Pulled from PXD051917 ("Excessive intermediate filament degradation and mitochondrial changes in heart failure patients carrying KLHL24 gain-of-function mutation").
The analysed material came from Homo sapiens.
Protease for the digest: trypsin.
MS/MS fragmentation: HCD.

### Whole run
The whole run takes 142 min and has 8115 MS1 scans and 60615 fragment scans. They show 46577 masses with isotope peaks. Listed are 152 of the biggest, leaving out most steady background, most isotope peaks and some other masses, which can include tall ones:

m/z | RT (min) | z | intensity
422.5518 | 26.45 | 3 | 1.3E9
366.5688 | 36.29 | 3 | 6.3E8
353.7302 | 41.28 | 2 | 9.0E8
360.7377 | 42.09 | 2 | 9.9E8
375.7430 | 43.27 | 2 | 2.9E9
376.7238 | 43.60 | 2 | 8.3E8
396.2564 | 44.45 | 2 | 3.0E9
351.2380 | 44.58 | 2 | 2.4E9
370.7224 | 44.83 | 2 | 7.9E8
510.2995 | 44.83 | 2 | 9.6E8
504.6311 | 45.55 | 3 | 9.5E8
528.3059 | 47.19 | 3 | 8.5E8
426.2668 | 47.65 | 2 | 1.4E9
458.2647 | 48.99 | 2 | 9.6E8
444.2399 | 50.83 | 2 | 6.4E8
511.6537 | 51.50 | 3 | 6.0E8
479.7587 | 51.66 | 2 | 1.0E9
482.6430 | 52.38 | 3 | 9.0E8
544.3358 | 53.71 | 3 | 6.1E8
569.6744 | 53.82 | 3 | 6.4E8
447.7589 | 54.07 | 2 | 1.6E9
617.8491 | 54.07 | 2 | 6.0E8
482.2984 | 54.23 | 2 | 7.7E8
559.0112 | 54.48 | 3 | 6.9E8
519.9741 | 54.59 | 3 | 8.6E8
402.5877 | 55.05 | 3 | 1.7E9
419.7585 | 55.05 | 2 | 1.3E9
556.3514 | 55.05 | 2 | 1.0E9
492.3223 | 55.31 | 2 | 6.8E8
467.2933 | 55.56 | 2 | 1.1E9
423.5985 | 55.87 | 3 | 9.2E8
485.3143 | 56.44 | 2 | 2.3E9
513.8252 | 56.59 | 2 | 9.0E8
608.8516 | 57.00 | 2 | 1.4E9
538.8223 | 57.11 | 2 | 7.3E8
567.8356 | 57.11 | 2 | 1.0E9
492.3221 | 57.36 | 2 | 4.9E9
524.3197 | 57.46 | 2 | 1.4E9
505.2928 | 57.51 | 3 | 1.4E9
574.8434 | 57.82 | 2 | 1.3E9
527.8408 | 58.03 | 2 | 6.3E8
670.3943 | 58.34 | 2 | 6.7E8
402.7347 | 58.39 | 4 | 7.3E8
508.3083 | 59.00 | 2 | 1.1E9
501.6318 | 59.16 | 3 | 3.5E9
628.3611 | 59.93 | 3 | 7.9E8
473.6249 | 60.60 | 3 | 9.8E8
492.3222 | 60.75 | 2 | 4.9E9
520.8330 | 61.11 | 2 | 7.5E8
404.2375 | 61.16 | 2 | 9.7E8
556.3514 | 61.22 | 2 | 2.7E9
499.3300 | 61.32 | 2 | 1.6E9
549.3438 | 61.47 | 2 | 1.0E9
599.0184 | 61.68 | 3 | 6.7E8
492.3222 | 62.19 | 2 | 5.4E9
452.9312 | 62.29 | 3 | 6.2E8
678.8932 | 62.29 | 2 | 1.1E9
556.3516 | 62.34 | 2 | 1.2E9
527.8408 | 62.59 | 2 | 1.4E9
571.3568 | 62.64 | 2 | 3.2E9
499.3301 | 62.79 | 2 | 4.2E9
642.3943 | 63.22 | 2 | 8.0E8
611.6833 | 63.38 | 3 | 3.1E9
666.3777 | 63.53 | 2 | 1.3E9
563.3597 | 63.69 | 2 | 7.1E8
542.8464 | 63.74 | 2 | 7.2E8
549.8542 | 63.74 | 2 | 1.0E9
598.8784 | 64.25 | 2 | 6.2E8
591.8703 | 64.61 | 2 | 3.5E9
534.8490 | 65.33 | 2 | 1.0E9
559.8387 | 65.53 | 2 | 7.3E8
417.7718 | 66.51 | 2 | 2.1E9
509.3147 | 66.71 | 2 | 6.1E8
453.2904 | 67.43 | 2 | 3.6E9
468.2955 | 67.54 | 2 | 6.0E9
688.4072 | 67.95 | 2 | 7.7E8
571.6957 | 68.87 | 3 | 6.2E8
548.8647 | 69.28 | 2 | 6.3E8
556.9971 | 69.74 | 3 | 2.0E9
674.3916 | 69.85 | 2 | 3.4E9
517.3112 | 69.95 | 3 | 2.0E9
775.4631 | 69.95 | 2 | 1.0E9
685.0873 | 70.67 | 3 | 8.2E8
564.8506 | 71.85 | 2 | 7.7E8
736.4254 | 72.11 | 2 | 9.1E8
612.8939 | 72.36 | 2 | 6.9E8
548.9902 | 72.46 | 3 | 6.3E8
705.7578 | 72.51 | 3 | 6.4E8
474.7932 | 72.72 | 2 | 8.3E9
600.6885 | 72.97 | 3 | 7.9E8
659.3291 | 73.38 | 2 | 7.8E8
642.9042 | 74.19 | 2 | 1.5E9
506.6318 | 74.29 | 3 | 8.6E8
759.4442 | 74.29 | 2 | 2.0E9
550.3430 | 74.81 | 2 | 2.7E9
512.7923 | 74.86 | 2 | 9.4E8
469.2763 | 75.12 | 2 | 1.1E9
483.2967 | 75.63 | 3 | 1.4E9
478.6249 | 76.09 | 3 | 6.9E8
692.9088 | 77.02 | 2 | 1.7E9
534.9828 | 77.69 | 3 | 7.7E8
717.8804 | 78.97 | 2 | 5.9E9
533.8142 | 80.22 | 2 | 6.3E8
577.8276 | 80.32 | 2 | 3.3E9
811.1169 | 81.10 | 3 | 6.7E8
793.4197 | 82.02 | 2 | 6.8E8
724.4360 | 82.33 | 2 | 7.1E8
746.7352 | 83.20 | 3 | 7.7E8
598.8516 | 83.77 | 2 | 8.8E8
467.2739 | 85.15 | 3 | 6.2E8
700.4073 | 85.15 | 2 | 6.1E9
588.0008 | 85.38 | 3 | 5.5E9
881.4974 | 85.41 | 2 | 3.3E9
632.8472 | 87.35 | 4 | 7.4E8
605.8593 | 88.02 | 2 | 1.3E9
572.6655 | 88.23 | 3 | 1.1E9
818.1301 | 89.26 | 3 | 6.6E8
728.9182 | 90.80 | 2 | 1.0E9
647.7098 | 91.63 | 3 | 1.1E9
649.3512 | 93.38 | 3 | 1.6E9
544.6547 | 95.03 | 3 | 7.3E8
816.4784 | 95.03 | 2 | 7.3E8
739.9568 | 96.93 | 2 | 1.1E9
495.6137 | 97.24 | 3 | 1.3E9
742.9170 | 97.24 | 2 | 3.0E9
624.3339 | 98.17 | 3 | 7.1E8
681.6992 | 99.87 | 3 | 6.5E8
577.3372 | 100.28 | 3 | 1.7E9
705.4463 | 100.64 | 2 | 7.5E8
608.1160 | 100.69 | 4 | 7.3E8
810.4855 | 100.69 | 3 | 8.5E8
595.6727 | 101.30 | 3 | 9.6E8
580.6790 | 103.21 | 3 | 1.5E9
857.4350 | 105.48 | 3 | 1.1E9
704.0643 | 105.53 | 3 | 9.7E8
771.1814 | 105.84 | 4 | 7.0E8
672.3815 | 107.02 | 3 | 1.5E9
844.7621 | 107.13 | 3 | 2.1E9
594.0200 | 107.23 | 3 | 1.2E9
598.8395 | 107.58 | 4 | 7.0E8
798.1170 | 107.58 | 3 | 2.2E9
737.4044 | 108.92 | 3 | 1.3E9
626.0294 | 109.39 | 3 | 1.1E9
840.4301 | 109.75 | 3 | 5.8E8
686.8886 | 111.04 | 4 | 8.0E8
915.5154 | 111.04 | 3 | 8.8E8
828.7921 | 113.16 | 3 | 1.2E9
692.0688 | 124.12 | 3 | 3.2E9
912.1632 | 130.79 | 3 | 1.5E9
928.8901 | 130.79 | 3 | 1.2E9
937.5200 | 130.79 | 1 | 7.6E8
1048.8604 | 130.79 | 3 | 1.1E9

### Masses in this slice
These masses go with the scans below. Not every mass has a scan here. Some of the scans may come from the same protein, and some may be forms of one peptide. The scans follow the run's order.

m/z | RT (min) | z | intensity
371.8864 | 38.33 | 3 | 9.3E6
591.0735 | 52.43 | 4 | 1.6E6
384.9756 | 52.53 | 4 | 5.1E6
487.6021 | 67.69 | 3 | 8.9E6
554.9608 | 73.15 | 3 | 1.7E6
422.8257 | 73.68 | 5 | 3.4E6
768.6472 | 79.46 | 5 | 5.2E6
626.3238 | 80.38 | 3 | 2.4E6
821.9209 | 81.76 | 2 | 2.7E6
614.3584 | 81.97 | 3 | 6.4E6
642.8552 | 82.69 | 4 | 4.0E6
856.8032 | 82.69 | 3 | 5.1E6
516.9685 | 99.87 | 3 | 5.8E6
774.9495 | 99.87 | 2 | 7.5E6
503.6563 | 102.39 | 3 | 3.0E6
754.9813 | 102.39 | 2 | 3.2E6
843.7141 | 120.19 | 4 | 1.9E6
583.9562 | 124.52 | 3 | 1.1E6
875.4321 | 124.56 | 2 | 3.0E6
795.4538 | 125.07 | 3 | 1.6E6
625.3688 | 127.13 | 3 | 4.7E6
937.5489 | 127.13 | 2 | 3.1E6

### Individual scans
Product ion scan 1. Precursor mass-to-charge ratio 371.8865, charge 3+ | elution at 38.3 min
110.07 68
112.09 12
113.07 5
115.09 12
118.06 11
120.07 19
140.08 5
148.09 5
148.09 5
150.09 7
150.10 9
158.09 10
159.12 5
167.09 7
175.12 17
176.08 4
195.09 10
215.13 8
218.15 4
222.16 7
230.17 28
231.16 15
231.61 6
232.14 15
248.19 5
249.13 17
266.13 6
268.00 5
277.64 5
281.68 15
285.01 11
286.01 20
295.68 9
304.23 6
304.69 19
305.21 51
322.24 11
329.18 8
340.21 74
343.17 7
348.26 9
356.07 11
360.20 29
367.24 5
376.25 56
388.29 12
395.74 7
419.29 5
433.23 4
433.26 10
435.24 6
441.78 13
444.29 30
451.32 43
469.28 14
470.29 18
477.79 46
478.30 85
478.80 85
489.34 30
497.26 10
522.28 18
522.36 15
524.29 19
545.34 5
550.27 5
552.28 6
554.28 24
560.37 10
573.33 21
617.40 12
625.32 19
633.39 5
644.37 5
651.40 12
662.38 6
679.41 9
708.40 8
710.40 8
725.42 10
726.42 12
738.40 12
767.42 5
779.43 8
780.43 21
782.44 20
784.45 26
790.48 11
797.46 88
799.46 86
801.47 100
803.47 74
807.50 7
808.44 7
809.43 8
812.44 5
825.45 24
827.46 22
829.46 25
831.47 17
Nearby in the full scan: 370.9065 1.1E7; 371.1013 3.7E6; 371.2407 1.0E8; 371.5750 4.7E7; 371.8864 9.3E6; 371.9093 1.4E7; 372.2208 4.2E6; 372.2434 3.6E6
Labelled peaks:
175.12 y1 +R
232.14 y2 +G
360.20 y3 +Q
497.26 y4 +H
249.13 y4²⁺
554.28 y5 +G
277.64 y5²⁺
625.32 y6 +A
738.40 y7 +L
376.25 b1 +(+304.21)-A
489.34 b2 +L
560.37 b3 +A
617.40 b4 +G
158.09 y1-NH3
343.17 y3-NH3
348.26 a1
110.07 imm. H
112.09 imm. R-NH3
305.21 whole tag
Sequences that fit:
1. (+304.21)-ALAGHQGR, probability 99%
Source protein: Microtubule-actin cross-linking factor 1, isoforms 1/2/3/4/5 (MACF1, Q9UPN3)

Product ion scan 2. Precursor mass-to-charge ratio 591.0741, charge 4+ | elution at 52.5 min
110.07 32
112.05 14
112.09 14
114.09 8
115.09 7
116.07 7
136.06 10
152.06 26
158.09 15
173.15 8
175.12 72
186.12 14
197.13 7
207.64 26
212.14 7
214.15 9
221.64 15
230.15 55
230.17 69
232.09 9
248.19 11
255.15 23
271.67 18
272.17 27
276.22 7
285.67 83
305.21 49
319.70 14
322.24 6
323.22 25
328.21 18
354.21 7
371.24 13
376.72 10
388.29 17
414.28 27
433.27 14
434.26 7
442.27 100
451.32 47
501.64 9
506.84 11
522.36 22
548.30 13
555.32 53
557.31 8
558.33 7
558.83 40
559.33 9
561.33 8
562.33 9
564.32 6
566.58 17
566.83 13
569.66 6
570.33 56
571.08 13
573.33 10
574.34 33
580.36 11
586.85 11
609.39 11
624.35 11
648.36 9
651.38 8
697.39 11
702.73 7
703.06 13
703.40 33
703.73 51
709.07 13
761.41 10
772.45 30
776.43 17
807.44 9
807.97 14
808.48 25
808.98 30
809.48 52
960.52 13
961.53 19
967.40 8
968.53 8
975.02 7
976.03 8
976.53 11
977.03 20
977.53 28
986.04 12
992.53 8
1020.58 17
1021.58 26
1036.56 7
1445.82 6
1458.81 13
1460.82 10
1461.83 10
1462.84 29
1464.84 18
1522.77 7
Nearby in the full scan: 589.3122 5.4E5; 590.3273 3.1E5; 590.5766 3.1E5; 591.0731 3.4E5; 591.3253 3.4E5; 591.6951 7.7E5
Labelled peaks:
451.32 y1 +K(+304.21)
580.36 y2 +E
506.84 y3²⁺ +K(+304.21)
586.85 y4²⁺ +C(+57.02)
651.38 y5²⁺ +E
442.27 b1 +(+304.21)-H
221.64 b1²⁺
570.33 b2 +Q
285.67 b2²⁺
376.72 b4-H2O²⁺
414.28 a1
110.07 imm. H
305.21 whole tag
Sequences that fit:
1. (+304.21)-HQISSSN(+0.98)EC(+57.02)K(+304.21)EK(+304.21) selected as M+1, probability 90%
Source protein: Microtubule-actin cross-linking factor 1, isoforms 1/2/3/4/5 (MACF1, Q9UPN3)

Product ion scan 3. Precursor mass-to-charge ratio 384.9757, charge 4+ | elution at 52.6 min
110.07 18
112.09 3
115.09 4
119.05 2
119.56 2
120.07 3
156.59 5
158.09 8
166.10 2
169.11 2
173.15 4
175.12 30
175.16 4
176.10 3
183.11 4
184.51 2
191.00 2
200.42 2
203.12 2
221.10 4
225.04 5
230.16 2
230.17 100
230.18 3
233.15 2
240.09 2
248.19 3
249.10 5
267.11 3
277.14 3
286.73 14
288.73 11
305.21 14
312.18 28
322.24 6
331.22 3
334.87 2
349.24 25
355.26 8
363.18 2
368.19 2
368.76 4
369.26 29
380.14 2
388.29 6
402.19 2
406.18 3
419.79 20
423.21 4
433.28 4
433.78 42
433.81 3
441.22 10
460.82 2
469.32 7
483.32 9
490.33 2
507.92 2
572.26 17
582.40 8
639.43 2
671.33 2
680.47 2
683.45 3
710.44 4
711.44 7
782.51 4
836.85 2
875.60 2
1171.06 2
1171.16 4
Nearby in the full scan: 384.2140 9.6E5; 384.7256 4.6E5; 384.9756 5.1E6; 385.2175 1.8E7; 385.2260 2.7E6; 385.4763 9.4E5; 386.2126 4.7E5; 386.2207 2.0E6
Labelled peaks:
175.12 y1 +R
312.18 y2 +H
156.59 y2²⁺
441.22 y3 +E
572.26 y4 +M
671.33 y5 +V
369.26 b1²⁺ +(+304.21)-K(+304.21)
433.78 b2²⁺ +E
483.32 b3²⁺ +V
158.09 y1-NH3
423.21 y3-H2O
110.07 imm. H
112.09 imm. R-NH3
305.21 whole tag
Sequences that fit:
1. (+304.21)-K(+304.21)EVMEHR, probability 99%
Source protein: Microtubule-actin cross-linking factor 1, isoforms 1/2/3/4/5 (MACF1, Q9UPN3) (or a close relative)

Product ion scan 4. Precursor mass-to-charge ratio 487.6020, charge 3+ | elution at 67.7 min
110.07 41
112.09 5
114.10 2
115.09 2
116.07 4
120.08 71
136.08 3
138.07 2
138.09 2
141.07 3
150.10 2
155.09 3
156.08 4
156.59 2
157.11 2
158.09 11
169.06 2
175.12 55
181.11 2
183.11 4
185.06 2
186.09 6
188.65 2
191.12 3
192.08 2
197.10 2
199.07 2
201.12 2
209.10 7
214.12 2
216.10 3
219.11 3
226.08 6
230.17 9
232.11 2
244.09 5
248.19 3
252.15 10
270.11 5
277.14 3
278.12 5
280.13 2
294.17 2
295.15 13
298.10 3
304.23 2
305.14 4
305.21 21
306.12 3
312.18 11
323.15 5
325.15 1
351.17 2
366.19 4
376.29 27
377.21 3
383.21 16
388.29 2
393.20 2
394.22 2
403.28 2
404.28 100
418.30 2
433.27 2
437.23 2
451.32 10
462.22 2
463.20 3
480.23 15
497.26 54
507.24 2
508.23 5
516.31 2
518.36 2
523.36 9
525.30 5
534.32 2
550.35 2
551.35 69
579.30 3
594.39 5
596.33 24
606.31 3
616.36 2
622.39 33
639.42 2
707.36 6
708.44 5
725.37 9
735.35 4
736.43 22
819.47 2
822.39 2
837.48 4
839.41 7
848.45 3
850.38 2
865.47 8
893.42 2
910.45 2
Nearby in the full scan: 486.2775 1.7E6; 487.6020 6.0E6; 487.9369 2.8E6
Labelled peaks:
175.12 y1 +R
312.18 y2 +H
156.59 y2²⁺
383.21 y3 +A
497.26 y4 +N
596.33 y5 +V
725.37 y6 +E
839.41 y7 +N
910.45 y8 +A
404.28 b1 +(+304.21)-V
551.35 b2 +F
622.39 b3 +A
736.43 b4 +N
865.47 b5 +E
157.11 y1-H2O
158.09 y1-NH3
294.17 y2-H2O
295.15 y2-NH3
366.19 y3-NH3
480.23 y4-NH3
579.30 y5-NH3
707.36 y6-H2O
822.39 y7-NH3
893.42 y8-NH3
848.45 b5-NH3
376.29 a1
523.36 a2
594.39 a3
708.44 a4
837.48 a5
181.11 int AH-CO
186.09 int AN
191.12 int FA-CO
209.10 int AH
214.12 int VN
216.10 int NE-CO
219.11 int FA
226.08 int NE-H2O
244.09 int NE
323.15 int NAH
110.07 imm. H
112.09 imm. R-NH3
120.08 imm. F
305.21 whole tag
Sequences that fit:
1. (+304.21)-VFANEVNAHR, probability 99%
Source protein: Microtubule-actin cross-linking factor 1, isoforms 1/2/3/4/5 (MACF1, Q9UPN3)

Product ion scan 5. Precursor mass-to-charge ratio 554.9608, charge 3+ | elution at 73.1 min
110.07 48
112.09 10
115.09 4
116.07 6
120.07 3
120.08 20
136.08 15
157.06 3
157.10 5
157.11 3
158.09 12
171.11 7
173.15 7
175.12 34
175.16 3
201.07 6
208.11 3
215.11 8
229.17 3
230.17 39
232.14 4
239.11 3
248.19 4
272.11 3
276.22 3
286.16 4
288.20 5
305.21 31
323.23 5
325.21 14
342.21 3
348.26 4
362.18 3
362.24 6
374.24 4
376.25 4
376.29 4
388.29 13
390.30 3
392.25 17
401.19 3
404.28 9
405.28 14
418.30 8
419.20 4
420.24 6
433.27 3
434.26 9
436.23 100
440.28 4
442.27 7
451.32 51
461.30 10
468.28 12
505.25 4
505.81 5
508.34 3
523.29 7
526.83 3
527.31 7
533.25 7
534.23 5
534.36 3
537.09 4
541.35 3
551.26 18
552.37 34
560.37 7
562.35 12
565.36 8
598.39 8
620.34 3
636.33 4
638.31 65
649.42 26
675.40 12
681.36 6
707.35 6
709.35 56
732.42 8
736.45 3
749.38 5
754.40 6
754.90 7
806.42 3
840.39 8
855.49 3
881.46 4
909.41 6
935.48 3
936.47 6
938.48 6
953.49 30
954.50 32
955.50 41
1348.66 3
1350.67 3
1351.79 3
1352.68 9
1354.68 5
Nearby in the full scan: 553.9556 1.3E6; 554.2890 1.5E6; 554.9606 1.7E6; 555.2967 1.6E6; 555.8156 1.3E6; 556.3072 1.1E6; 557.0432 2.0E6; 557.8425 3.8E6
Labelled peaks:
451.32 y1 +K(+304.21)
552.37 y2 +T
649.42 y3 +P
325.21 y3²⁺
736.45 y4 +S
392.25 b1 +(+304.21)-S
523.29 b2 +M
638.31 b3 +D
709.35 b4 +A
840.39 b5 +M
534.36 y2-H2O
909.41 b6-H2O
681.36 a4
305.21 whole tag
Sequences that fit:
1. (+304.21)-SMDAMSSPTK(+304.21), probability 99%
Source protein: Microtubule-actin cross-linking factor 1, isoforms 1/2/3/4/5 (MACF1, Q9UPN3)

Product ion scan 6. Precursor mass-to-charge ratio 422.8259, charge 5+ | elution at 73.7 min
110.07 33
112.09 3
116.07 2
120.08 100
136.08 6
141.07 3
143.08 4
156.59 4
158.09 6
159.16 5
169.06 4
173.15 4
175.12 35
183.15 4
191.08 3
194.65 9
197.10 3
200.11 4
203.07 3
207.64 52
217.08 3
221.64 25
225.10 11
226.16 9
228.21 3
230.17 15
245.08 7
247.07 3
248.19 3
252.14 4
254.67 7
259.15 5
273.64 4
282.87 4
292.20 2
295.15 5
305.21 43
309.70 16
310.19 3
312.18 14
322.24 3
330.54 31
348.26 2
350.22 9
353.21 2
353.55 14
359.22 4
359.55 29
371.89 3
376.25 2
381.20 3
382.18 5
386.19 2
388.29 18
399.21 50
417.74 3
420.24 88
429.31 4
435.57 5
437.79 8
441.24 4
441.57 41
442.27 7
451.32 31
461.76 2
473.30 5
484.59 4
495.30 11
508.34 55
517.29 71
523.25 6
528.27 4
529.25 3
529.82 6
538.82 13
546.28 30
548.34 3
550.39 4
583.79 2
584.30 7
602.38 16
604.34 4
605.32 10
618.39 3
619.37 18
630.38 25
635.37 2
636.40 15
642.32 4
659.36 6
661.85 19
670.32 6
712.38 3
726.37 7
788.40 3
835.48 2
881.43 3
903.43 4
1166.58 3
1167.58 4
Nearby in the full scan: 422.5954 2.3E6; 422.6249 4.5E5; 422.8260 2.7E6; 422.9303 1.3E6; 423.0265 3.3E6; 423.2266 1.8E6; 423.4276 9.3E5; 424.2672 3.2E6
Labelled peaks:
175.12 y1 +R
312.18 y2 +H
156.59 y2²⁺
399.21 y3 +S
200.11 y3²⁺
546.28 y4 +F
273.64 y4²⁺
659.36 y5 +L
788.40 y6 +E
903.43 y7 +D
442.27 b1 +(+304.21)-H
221.64 b1²⁺
437.79 b2²⁺ +K(+304.21)
292.20 b2³⁺
495.30 b3²⁺ +D
330.54 b3³⁺
538.82 b4²⁺ +S
359.55 b4³⁺
604.34 b5²⁺ +M
661.85 b6²⁺ +D
441.57 b6³⁺
726.37 b7²⁺ +E
484.59 b7³⁺
158.09 y1-NH3
295.15 y2-NH3
381.20 y3-H2O
382.18 y3-NH3
528.27 y4-H2O
529.25 y4-NH3
529.82 b4-H2O²⁺
197.10 int SH-CO
203.07 int DS
217.08 int DE-CO
225.10 int SH
245.08 int DE
247.07 int MD
548.34 int K(+304.21)D
635.37 int K(+304.21)DS
110.07 imm. H
112.09 imm. R-NH3
120.08 imm. F
305.21 whole tag
Sequences that fit:
1. (+304.21)-HK(+304.21)DSMDELFSHR, probability 99%
Source protein: Microtubule-actin cross-linking factor 1, isoforms 1/2/3/4/5 (MACF1, Q9UPN3)

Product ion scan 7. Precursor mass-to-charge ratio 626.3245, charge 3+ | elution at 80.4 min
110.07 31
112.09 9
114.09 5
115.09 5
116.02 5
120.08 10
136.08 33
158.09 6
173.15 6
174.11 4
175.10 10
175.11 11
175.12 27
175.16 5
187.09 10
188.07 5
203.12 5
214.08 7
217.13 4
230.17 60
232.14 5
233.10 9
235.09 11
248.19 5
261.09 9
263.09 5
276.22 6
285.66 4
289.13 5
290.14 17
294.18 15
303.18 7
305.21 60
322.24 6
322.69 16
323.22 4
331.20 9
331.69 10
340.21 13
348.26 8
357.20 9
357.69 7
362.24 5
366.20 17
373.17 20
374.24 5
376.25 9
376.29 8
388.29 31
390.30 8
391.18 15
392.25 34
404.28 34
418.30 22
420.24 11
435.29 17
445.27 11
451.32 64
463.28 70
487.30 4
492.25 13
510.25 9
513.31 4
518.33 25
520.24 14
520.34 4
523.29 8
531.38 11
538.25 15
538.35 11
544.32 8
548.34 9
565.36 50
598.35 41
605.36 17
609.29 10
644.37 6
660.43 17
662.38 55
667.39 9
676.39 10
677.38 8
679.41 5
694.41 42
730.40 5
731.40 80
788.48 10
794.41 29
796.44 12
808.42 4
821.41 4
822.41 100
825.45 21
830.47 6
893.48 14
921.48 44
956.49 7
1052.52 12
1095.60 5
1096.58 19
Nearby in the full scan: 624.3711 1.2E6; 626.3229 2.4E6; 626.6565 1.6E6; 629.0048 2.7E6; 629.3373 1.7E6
Labelled peaks:
451.32 y1 +K(+304.21)
565.36 y2 +N
694.41 y3 +E
825.45 y4 +M
956.49 y5 +M
404.28 b1 +(+304.21)-V
518.33 b2 +N
605.36 b3 +S
662.38 b4 +G
822.41 b5 +C(+57.02)
921.48 b6 +V
1052.52 b7 +M
548.34 y2-NH3
676.39 y3-H2O
677.38 y3-NH3
808.42 y4-NH3
644.37 b4-H2O
376.29 a1
794.41 a5
893.48 a6
305.21 whole tag
Sequences that fit:
1. (+304.21)-VNSGC(+57.02)VMMENK(+304.21), probability 99%
Source protein: Microtubule-actin cross-linking factor 1, isoforms 1/2/3/4/5 (MACF1, Q9UPN3)

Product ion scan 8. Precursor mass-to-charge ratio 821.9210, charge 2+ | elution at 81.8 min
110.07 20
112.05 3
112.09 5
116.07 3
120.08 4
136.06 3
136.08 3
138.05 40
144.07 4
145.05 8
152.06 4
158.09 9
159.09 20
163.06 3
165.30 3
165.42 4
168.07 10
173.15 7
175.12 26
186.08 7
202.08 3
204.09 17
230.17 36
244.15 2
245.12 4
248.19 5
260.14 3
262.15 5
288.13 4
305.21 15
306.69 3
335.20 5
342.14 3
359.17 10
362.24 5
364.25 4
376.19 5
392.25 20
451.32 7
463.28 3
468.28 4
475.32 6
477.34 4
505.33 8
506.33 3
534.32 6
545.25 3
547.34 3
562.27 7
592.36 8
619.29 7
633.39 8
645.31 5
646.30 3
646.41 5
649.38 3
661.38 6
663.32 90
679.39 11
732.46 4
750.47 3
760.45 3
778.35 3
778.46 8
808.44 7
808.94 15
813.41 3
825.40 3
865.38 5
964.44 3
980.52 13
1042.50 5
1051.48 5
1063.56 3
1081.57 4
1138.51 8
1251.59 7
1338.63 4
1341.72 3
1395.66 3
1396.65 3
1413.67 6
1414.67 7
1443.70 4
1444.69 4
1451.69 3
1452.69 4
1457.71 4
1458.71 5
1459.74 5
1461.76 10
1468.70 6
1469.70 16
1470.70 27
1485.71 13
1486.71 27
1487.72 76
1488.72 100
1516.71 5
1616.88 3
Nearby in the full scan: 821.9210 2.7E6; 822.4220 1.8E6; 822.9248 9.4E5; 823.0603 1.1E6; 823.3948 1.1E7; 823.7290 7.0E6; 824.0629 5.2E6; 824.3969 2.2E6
Labelled peaks:
175.12 y1 +R
262.15 y2 +S
376.19 y3 +N
562.27 y4 +W
663.32 y5 +T
778.35 y6 +D
865.38 y7 +S
964.44 y8 +V
1051.48 y9 +S
1138.51 y10 +S
1251.59 y11 +L
392.25 b1 +(+304.21)-S
505.33 b2 +L
592.36 b3 +S
679.39 b4 +S
778.46 b5 +V
980.52 b7 +SD
1081.57 b8 +T
158.09 y1-NH3
245.12 y2-NH3
359.17 y3-NH3
545.25 y4-NH3
645.31 y5-H2O
646.30 y5-NH3
661.38 b4-H2O
760.45 b5-H2O
1063.56 b8-H2O
1451.69 b11-NH3
364.25 a1
477.34 a2
750.47 a5
813.41 prec-NH3²⁺
112.09 imm. R-NH3
159.09 imm. W
305.21 whole tag
1452.69 b11-NH3 13C
Sequences that fit:
1. (+304.21)-SLSSVSDTWNSR, probability 99%
Source protein: Microtubule-actin cross-linking factor 1, isoforms 1/2/3/4/5 (MACF1, Q9UPN3)

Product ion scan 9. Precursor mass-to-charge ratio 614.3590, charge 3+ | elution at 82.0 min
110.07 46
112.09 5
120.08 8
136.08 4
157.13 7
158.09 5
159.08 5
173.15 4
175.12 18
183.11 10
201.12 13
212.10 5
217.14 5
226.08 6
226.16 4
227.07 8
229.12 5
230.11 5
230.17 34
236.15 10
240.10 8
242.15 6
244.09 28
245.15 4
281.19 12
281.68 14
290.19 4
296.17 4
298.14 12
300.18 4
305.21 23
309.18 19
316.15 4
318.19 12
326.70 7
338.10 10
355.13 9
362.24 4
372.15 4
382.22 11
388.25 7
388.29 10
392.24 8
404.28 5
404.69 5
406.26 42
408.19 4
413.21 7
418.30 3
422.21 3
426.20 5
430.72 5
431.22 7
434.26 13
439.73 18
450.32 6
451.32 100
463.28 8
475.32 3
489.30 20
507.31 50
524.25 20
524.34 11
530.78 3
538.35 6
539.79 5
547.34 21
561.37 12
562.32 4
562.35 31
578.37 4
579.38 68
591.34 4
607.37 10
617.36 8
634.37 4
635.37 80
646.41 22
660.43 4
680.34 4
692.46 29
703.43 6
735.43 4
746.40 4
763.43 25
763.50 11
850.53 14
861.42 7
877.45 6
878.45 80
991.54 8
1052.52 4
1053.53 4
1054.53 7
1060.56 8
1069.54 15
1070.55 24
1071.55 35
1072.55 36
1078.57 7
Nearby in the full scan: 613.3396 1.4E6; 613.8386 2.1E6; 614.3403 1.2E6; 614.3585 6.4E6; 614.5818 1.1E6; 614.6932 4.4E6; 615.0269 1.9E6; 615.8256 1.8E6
Labelled peaks:
451.32 y1 +K(+304.21)
226.16 y1²⁺
579.38 y2 +Q
290.19 y2²⁺
692.46 y3 +L
763.50 y4 +A
850.53 y5 +S
406.26 b1 +(+304.21)-T
507.31 b2 +T
635.37 b3 +Q
763.43 b4 +Q
878.45 b5 +D
991.54 b6 +L
1078.57 b7 +S
561.37 y2-H2O
562.35 y2-NH3
281.68 y2-NH3²⁺
489.30 b2-H2O
617.36 b3-H2O
746.40 b4-NH3
861.42 b5-NH3
1060.56 b7-H2O
607.37 a3
735.43 a4
159.08 int SA
183.11 int LS-H2O
201.12 int LS
212.10 int TQ-H2O
229.12 int DL
230.11 int TQ
242.15 int LQ
244.09 int QD
298.14 int DLS-H2O
316.15 int DLS
372.15 int QQD
305.21 whole tag
Sequences that fit:
1. (+304.21)-TTQQDLSALQK(+304.21), probability 99%
Source protein: Microtubule-actin cross-linking factor 1, isoforms 1/2/3/4/5 (MACF1, Q9UPN3)

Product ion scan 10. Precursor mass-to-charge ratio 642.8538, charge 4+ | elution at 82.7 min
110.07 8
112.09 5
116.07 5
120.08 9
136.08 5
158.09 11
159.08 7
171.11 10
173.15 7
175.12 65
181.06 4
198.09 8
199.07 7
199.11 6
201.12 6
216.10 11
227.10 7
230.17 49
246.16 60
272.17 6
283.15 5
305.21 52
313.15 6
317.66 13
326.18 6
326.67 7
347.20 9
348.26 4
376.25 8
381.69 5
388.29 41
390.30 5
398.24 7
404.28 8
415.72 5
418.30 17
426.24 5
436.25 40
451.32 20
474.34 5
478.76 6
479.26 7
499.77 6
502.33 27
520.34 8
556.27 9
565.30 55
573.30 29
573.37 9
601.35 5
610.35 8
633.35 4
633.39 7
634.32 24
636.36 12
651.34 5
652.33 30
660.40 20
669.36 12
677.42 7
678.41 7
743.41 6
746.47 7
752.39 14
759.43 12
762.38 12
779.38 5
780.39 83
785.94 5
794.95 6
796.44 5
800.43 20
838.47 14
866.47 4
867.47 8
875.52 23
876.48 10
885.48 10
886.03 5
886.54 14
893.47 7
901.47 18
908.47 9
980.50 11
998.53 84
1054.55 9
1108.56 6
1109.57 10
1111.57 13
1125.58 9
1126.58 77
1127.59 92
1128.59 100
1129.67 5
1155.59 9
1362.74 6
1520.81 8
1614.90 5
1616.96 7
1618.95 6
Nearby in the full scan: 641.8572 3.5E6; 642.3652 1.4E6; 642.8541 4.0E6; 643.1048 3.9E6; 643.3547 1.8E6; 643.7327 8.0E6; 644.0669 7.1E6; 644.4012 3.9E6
Labelled peaks:
175.12 y1 +R
246.16 y2 +A
347.20 y3 +T
573.30 y5 +PE
743.41 y7 +GL
800.43 y8 +G
901.47 y9 +T
998.53 y10 +P
499.77 y10²⁺
759.43 y12²⁺ +SK(+304.21)
794.95 y13²⁺ +A
838.47 y14²⁺ +S
436.25 b1 +(+304.21)-M
565.30 b2 +E
652.33 b3 +S
780.39 b4 +Q
893.47 b5 +L
980.50 b6 +S
785.94 b9²⁺ +ASK(+304.21)
158.09 y1-NH3
556.27 y5-NH3
669.36 y6-NH3
634.32 b3-H2O
762.38 b4-H2O
876.48 b11-NH3²⁺
752.39 a4
198.09 int TGG-H2O
216.10 int TGG
313.15 int PTGG
426.24 int PTGGL
678.41 int SASK(+304.21)
112.09 imm. R-NH3
305.21 whole tag
Sequences that fit:
1. (+304.21)-MESQLSASK(+304.21)PTGGLPETAR, probability 99%
Source protein: Microtubule-actin cross-linking factor 1, isoforms 1/2/3/4/5 (MACF1, Q9UPN3)

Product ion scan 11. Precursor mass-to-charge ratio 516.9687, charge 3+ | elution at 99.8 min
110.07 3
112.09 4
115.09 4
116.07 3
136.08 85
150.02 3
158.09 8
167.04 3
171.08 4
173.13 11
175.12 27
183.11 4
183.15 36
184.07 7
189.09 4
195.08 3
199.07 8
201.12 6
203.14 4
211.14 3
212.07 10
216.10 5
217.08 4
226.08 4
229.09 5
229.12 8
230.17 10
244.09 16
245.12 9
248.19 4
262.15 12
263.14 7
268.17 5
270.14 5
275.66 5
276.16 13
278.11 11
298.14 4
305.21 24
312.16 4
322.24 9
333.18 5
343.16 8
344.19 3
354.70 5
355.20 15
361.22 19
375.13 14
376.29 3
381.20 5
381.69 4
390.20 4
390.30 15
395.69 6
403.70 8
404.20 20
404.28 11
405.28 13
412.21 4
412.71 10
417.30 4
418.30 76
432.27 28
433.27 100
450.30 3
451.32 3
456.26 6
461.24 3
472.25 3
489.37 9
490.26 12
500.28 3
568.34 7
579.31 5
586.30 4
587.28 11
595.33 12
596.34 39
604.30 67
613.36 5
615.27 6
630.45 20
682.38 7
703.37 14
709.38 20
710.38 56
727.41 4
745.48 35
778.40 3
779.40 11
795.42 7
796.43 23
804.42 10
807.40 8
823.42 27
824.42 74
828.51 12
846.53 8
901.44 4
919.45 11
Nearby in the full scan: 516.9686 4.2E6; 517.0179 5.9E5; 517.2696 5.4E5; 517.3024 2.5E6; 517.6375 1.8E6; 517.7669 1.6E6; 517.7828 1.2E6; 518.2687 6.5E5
Labelled peaks:
175.12 y1 +R
262.15 y2 +S
361.22 y3 +V
490.26 y4 +E
604.30 y5 +N
703.37 y6 +V
804.42 y7 +T
919.45 y8 +D
418.30 b1 +(+304.21)-L
630.45 b3 +VL
745.48 b4 +D
846.53 b5 +T
158.09 y1-NH3
245.12 y2-NH3
344.19 y3-NH3
472.25 y4-H2O
586.30 y5-H2O
587.28 y5-NH3
901.44 y8-H2O
828.51 b5-H2O
390.30 a1
489.37 a2
343.16 int VNE
112.09 imm. R-NH3
305.21 whole tag
Sequences that fit:
1. (+304.21)-LVLDTVNEVSR, probability 99%
Source protein: Microtubule-actin cross-linking factor 1, isoforms 1/2/3/4/5 (MACF1, Q9UPN3)

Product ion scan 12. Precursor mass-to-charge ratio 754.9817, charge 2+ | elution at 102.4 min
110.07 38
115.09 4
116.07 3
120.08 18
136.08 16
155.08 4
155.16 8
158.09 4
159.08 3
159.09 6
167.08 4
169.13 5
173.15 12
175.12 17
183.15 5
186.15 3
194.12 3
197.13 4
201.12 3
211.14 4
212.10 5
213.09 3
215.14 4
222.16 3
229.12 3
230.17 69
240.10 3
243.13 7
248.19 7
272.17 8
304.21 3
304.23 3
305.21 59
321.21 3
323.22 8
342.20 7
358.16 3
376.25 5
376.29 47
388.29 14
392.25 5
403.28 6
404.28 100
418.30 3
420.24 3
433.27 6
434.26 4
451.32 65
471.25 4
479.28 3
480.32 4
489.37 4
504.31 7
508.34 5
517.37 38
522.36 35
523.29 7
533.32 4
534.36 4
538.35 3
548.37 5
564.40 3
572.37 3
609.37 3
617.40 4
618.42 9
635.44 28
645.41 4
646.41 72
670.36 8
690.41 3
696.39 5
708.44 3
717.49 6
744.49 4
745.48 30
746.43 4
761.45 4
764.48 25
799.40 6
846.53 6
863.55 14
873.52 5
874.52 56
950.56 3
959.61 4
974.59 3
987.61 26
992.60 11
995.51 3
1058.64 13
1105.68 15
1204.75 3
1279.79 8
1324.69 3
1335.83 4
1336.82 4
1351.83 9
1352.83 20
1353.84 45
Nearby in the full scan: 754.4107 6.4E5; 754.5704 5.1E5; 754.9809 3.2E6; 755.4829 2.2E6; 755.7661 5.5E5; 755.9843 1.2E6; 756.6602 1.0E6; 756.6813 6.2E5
Labelled peaks:
451.32 y1 +K(+304.21)
522.36 y2 +A
635.44 y3 +L
764.48 y4 +E
863.55 y5 +V
992.60 y6 +E
1105.68 y7 +I
404.28 b1 +(+304.21)-V
517.37 b2 +I
646.41 b3 +E
745.48 b4 +V
874.52 b5 +E
987.61 b6 +L
1058.64 b7 +A
846.53 y5-NH3
974.59 y6-H2O
376.29 a1
489.37 a2
618.42 a3
717.49 a4
959.61 a6
201.12 int EV-CO
215.14 int IE-CO
229.12 int EV
243.13 int IE
342.20 int IEV
358.16 int EVE
471.25 int IEVE
305.21 whole tag
Sequences that fit:
1. (+304.21)-VIEVELAK(+304.21), probability 99%
Source protein: Microtubule-actin cross-linking factor 1, isoforms 1/2/3/4/5 (MACF1, Q9UPN3)

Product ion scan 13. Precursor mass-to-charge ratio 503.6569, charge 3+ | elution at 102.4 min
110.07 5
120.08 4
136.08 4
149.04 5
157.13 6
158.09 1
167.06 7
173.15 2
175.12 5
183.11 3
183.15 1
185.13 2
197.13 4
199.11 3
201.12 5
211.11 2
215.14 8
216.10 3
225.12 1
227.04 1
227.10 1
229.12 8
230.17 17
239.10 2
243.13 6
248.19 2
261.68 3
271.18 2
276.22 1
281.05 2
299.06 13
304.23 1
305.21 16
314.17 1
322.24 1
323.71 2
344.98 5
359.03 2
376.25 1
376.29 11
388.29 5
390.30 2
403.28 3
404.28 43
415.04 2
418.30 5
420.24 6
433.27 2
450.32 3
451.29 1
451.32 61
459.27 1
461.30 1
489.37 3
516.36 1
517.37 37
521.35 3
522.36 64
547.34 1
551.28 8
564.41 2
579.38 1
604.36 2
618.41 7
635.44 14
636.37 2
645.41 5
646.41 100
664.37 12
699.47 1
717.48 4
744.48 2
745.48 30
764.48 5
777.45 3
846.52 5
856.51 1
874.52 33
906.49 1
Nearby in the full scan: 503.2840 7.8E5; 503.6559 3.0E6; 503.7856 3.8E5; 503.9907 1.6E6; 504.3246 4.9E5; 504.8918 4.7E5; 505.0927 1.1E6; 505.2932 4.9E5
Same neutral mass as scan 12, at another charge and at about the same time. The peaks in common include that scan's b2, b3, b4, b5, y1, y2, y3 and y4.
Labelled peaks:
451.32 y1 +K(+304.21)
522.36 y2 +A
261.68 y2²⁺
635.44 y3 +L
764.48 y4 +E
404.28 b1 +(+304.21)-V
517.37 b2 +I
646.41 b3 +E
745.48 b4 +V
874.52 b5 +E
846.52 y5-NH3
856.51 b5-H2O
376.29 a1
489.37 a2
618.41 a3
717.48 a4
157.13 int LA-CO
185.13 int LA
201.12 int EV-CO
211.11 int EV-H2O
215.14 int IE-CO
225.12 int IE-H2O
229.12 int EV
243.13 int IE
314.17 int ELA
305.21 whole tag
Sequences that fit:
1. (+304.21)-VIEVELAK(+304.21), probability 99%
Source protein: Microtubule-actin cross-linking factor 1, isoforms 1/2/3/4/5 (MACF1, Q9UPN3)

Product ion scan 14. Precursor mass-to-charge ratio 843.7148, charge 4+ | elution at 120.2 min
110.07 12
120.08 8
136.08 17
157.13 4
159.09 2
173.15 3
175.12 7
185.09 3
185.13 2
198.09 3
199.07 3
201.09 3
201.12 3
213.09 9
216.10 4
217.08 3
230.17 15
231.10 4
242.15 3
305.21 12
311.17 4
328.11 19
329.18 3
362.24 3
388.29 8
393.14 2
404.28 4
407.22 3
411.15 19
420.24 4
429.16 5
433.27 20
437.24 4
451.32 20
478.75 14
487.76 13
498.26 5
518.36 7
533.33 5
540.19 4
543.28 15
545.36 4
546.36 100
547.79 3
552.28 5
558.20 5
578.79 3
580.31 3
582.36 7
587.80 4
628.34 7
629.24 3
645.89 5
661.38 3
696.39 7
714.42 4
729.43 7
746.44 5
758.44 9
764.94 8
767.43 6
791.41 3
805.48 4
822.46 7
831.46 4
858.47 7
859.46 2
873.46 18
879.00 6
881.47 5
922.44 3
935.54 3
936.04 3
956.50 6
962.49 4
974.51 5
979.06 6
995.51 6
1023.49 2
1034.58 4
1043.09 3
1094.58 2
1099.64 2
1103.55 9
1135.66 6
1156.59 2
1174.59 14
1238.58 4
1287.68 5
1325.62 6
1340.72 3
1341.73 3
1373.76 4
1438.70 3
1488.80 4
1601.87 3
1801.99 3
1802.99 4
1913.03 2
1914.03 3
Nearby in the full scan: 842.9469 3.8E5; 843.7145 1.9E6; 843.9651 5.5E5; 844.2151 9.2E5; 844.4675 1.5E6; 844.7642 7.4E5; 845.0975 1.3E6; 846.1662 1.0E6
Labelled peaks:
451.32 y1 +K(+304.21)
582.36 y2 +M
729.43 y3 +F
858.47 y4 +E
645.89 y5²⁺ +K(+304.21)
714.42 y6²⁺ +H
764.94 y7²⁺ +T
822.46 y8²⁺ +D
879.00 y9²⁺ +I
935.54 y10²⁺ +L
979.06 y11²⁺ +S
1043.09 y12²⁺ +Q
362.24 b1 +(+304.21)-G
433.27 b2 +A
546.36 b3 +L
758.44 b5 +PD
873.46 b6 +D
974.51 b7 +T
1103.55 b8 +E
1174.59 b9 +A
1287.68 b10 +L
1034.58 y12-NH3²⁺
956.50 b7-H2O
518.36 a3
157.13 int AL-CO
185.09 int PD-CO
185.13 int AL
198.09 int QS-H2O
199.07 int DT-H2O
201.09 int EA
201.12 int SL
213.09 int PD
216.10 int QS
217.08 int DT
231.10 int TE
242.15 int LQ
311.17 int LQS-H2O
328.11 int PDD
329.18 int LQS
429.16 int PDDT
558.20 int PDDTE
629.24 int PDDTEA
110.07 imm. H
120.08 imm. F
305.21 whole tag
936.04 y10²⁺ 13C
Sequences that fit:
1. (+304.21)-GALPDDTEALQSLIDTHK(+304.21)EFMK(+304.21), probability 99%
Source protein: Microtubule-actin cross-linking factor 1, isoforms 1/2/3/4/5 (MACF1, Q9UPN3)

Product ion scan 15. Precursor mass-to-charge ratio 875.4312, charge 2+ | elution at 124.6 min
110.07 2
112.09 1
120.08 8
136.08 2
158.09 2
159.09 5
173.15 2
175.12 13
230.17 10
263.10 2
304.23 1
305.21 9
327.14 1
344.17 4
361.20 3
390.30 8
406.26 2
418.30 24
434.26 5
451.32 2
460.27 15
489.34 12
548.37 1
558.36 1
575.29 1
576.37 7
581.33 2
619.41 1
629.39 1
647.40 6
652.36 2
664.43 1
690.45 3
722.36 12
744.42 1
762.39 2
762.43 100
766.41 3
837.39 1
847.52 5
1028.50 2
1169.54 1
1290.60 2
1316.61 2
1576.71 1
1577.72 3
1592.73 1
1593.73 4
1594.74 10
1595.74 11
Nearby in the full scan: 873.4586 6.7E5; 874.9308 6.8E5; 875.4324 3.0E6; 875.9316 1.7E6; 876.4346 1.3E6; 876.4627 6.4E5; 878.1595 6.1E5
Labelled peaks:
175.12 y1 +R
361.20 y2 +W
460.27 y3 +V
575.29 y4 +D
722.36 y5 +F
837.39 y6 +D
1169.54 y9 +ANF
1316.61 y10 +F
434.26 b1 +(+304.21)-E
581.33 b2 +F
652.36 b3 +A
766.41 b4 +N
1028.50 b6 +FD
1290.60 b8 +FD
158.09 y1-NH3
344.17 y2-NH3
406.26 a1
112.09 imm. R-NH3
120.08 imm. F
159.09 imm. W
305.21 whole tag
Sequences that fit:
1. (+304.21)-EFANFDFDVWR, probability 99%
Source protein: Microtubule-actin cross-linking factor 1, isoforms 1/2/3/4/5 (MACF1, Q9UPN3)

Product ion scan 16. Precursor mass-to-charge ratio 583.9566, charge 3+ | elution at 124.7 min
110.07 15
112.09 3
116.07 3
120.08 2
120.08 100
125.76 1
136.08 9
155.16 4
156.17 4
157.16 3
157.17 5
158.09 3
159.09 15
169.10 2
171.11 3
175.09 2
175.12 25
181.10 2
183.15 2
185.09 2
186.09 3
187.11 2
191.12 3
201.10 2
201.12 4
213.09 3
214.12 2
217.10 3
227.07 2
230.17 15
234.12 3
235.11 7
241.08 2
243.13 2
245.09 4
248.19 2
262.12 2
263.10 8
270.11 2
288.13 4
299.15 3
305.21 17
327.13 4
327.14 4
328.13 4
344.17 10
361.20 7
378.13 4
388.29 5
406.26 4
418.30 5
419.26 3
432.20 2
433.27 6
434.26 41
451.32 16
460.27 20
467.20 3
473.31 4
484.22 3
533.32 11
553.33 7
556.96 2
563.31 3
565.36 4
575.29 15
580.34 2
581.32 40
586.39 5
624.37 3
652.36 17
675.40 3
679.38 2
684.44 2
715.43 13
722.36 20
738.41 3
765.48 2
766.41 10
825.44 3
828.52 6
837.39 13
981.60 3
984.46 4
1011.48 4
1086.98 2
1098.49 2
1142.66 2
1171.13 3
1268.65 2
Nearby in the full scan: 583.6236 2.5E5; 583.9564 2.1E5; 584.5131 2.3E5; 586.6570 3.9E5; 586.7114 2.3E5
Same neutral mass as scan 15, at another charge and at about the same time. Shared peaks include scan 15's b3, b4, y1, y2, y3, y4, y5 and y6.
Labelled peaks:
175.12 y1 +R
361.20 y2 +W
460.27 y3 +V
575.29 y4 +D
722.36 y5 +F
837.39 y6 +D
984.46 y7 +F
1098.49 y8 +N
434.26 b1 +(+304.21)-E
581.32 b2 +F
652.36 b3 +A
766.41 b4 +N
158.09 y1-NH3
344.17 y2-NH3
484.22 y7-NH3²⁺
563.31 b2-H2O
1011.48 b6-NH3
406.26 a1
553.33 a2
624.37 a3
738.41 a4
186.09 int AN
234.12 int NF-CO
235.11 int FD-CO
262.12 int NF
263.10 int FD
378.13 int DFD
112.09 imm. R-NH3
120.08 imm. F
159.09 imm. W
305.21 whole tag
Sequences that fit:
1. (+304.21)-EFANFDFDVWR, probability 99%
Source protein: Microtubule-actin cross-linking factor 1, isoforms 1/2/3/4/5 (MACF1, Q9UPN3)

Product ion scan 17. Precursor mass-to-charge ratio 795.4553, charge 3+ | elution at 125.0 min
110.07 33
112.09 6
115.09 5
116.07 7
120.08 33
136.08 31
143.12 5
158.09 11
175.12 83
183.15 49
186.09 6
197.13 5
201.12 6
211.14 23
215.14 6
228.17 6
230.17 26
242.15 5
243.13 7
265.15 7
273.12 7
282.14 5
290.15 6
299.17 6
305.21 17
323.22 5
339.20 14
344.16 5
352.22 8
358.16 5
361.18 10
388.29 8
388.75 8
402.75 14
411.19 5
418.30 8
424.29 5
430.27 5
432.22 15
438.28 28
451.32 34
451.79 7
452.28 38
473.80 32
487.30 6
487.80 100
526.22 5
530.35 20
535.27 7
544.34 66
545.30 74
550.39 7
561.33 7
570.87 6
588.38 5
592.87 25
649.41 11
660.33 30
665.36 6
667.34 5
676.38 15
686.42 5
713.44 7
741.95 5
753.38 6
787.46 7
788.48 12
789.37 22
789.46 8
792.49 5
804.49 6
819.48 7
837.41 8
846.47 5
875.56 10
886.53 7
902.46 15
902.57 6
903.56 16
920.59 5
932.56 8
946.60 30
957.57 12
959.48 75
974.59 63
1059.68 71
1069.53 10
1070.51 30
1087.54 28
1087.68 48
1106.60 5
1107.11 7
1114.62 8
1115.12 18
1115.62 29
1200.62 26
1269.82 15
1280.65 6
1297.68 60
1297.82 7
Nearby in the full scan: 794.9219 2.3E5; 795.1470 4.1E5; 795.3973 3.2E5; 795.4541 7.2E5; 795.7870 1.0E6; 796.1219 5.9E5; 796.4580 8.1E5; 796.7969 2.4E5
Labelled peaks:
175.12 y1 +R
290.15 y2 +D
361.18 y3 +A
432.22 y4 +A
545.30 y5 +L
660.33 y6 +D
789.37 y7 +E
902.46 y8 +L
959.48 y9 +G
1087.54 y10 +Q
1200.62 y11 +L
1297.68 y12 +P
352.22 b3²⁺ +(+304.21)-RLE
804.49 b4 +T
402.75 b4²⁺
903.56 b5 +V
452.28 b5²⁺
974.59 b6 +A
487.80 b6²⁺
1087.68 b7 +L
544.34 b7²⁺
592.87 b8²⁺ +P
1297.82 b9 +L
649.41 b9²⁺
713.44 b10²⁺ +Q
741.95 b11²⁺ +G
158.09 y1-NH3
273.12 y2-NH3
344.16 y3-NH3
1069.53 y10-H2O
1070.51 y10-NH3
535.27 y10-H2O²⁺
1280.65 y12-NH3
686.42 b3-NH3
787.46 b4-NH3
886.53 b5-NH3
957.57 b6-NH3
875.56 a5
946.60 a6
1059.68 a7
1269.82 a9
183.15 int LP-CO
186.09 int QG
201.12 int TV
211.14 int LP
215.14 int LE-CO
242.15 int LQ
243.13 int LE
299.17 int LQG
339.20 int PLQ
358.16 int LED
112.09 imm. R-NH3
305.21 whole tag
Sequences that fit:
1. (+304.21)-RLETVALPLQGLEDLAADR, probability 99%
Source protein: Microtubule-actin cross-linking factor 1, isoforms 1/2/3/4/5 (MACF1, Q9UPN3)

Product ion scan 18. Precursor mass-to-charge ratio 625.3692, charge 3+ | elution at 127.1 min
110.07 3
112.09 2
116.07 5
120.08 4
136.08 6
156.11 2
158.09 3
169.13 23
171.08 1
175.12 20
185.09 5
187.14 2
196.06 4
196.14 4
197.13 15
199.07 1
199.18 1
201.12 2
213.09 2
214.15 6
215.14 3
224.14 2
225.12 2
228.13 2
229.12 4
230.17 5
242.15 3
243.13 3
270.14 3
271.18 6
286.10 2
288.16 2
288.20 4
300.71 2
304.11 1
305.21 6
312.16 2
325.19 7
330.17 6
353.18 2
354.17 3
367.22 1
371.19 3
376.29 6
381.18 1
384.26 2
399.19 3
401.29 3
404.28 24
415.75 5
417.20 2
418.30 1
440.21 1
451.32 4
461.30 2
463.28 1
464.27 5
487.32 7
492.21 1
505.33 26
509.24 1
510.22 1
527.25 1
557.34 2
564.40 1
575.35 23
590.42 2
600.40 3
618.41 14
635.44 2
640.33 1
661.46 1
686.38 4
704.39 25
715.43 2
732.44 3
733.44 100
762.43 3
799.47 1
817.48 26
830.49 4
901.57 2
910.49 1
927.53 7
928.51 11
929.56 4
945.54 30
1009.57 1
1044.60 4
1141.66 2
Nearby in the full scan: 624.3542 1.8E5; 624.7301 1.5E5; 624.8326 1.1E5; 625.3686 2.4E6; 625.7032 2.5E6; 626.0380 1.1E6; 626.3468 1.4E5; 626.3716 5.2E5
Labelled peaks:
175.12 y1 +R
288.20 y2 +L
401.29 y3 +L
575.35 y5 +SS
704.39 y6 +E
817.48 y7 +L
945.54 y8 +Q
1044.60 y9 +V
1141.66 y10 +P
404.28 b1 +(+304.21)-V
505.33 b2 +T
618.41 b3 +L
733.44 b4 +D
830.49 b5 +P
929.56 b6 +V
158.09 y1-NH3
271.18 y2-NH3
384.26 y3-NH3
557.34 y5-H2O
686.38 y6-H2O
799.47 y7-H2O
927.53 y8-H2O
928.51 y8-NH3
464.27 y8-H2O²⁺
487.32 b2-H2O
600.40 b3-H2O
715.43 b4-H2O
376.29 a1
590.42 a3
901.57 a6
169.13 int PV-CO
185.09 int DP-CO
187.14 int TL-CO
197.13 int PV
201.12 int SL
213.09 int DP
214.15 int QL-CO
215.14 int TL
225.12 int LE-H2O
228.13 int VQ
229.12 int LD
242.15 int QL
243.13 int LE
270.14 int SSL-H2O
286.10 int ESS-H2O
288.16 int SSL
304.11 int ESS
312.16 int DPV
325.19 int PVQ
330.17 int TLD
353.18 int QLE-H2O
371.19 int QLE
417.20 int LESS
440.21 int DPVQ
112.09 imm. R-NH3
305.21 whole tag
Sequences that fit:
1. (+304.21)-VTLDPVQLESSLLR, probability 99%
Source protein: Microtubule-actin cross-linking factor 1, isoforms 1/2/3/4/5 (MACF1, Q9UPN3)

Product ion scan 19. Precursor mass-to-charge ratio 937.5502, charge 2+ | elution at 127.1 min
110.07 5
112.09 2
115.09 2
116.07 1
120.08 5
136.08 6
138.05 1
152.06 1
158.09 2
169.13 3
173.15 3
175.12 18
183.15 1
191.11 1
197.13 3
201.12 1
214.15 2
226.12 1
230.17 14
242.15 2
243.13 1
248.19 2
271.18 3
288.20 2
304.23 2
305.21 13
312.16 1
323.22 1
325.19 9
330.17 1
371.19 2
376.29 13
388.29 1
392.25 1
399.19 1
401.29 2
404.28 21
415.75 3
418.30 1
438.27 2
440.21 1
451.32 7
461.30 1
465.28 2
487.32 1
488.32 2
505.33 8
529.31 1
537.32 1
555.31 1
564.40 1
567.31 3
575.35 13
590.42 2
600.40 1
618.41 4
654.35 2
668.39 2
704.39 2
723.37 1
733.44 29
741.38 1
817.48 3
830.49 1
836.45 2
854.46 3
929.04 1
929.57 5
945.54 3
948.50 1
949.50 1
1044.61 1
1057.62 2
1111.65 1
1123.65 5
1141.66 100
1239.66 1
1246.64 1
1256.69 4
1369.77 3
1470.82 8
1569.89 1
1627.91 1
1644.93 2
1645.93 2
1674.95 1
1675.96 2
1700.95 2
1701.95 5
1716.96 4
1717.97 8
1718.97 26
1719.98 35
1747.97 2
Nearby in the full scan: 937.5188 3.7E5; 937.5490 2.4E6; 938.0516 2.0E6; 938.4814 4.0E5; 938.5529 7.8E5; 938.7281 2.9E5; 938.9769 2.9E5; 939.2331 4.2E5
Same neutral mass as scan 18, at another charge and at about the same time. Recurring here: that scan's y2, y3, y5, y6, y7, y8, y9 and y10.
Labelled peaks:
175.12 y1 +R
288.20 y2 +L
401.29 y3 +L
488.32 y4 +S
575.35 y5 +S
704.39 y6 +E
817.48 y7 +L
945.54 y8 +Q
1044.61 y9 +V
1141.66 y10 +P
1256.69 y11 +D
1369.77 y12 +L
1470.82 y13 +T
404.28 b1 +(+304.21)-V
505.33 b2 +T
618.41 b3 +L
733.44 b4 +D
830.49 b5 +P
929.57 b6 +V
1057.62 b7 +Q
158.09 y1-NH3
271.18 y2-NH3
1123.65 y10-H2O
1239.66 y11-NH3
487.32 b2-H2O
600.40 b3-H2O
376.29 a1
590.42 a3
929.04 prec-NH3²⁺
169.13 int PV-CO
197.13 int PV
201.12 int SL
214.15 int QL-CO
242.15 int QL
243.13 int LE
312.16 int DPV
325.19 int PVQ
330.17 int TLD
371.19 int QLE
438.27 int PVQL
440.21 int DPVQ
567.31 int PVQLE
654.35 int PVQLES
112.09 imm. R-NH3
305.21 whole tag
Sequences that fit:
1. (+304.21)-VTLDPVQLESSLLR, probability 99%
Source protein: Microtubule-actin cross-linking factor 1, isoforms 1/2/3/4/5 (MACF1, Q9UPN3)

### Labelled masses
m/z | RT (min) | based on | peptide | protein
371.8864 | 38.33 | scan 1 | (+304.21)-ALAGHQGR | MACF1
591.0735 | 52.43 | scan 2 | (+304.21)-HQISSSN(+0.98)EC(+57.02)K(+304.21)EK(+304.21) selected as M+1 | MACF1
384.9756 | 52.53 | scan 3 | (+304.21)-K(+304.21)EVMEHR | MACF1 (or a close relative)
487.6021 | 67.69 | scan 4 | (+304.21)-VFANEVNAHR | MACF1
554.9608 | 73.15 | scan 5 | (+304.21)-SMDAMSSPTK(+304.21) | MACF1
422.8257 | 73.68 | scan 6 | (+304.21)-HK(+304.21)DSMDELFSHR | MACF1
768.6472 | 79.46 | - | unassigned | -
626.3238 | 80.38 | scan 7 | (+304.21)-VNSGC(+57.02)VMMENK(+304.21) | MACF1
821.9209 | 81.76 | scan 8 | (+304.21)-SLSSVSDTWNSR | MACF1
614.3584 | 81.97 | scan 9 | (+304.21)-TTQQDLSALQK(+304.21) | MACF1
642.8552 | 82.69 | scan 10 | (+304.21)-MESQLSASK(+304.21)PTGGLPETAR | MACF1
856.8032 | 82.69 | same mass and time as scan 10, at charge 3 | (+304.21)-MESQLSASK(+304.21)PTGGLPETAR | MACF1
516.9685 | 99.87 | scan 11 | (+304.21)-LVLDTVNEVSR | MACF1
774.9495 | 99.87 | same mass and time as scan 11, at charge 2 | (+304.21)-LVLDTVNEVSR | MACF1
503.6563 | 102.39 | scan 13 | (+304.21)-VIEVELAK(+304.21) | MACF1
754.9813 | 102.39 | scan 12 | (+304.21)-VIEVELAK(+304.21) | MACF1
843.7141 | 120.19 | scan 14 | (+304.21)-GALPDDTEALQSLIDTHK(+304.21)EFMK(+304.21) | MACF1
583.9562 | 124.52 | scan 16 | (+304.21)-EFANFDFDVWR | MACF1
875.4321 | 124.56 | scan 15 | (+304.21)-EFANFDFDVWR | MACF1
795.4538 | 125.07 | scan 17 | (+304.21)-RLETVALPLQGLEDLAADR | MACF1
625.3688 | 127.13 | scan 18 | (+304.21)-VTLDPVQLESSLLR | MACF1
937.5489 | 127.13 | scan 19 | (+304.21)-VTLDPVQLESSLLR | MACF1

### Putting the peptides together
- Scans 1, 2, 3, 4, 5, 6, 7, 8, 9, 10, 11, 12, 13, 14, 15, 16, 17, 18 and 19: 16 peptides of Microtubule-actin cross-linking factor 1, isoforms 1/2/3/4/5 (MACF1, Q9UPN3). These scans cover residues 3165-3176, 3459-3470, 3636-3654, 4490-4499, 4771-4789, 4936-4949, 5112-5122, 5610-5627, 5724-5735, 6258-6265, 6351-6369, 6487-6496, 6796-6817 and 7022-7032 of its 7388 residues. 1 of the peptides could also come from a close relative.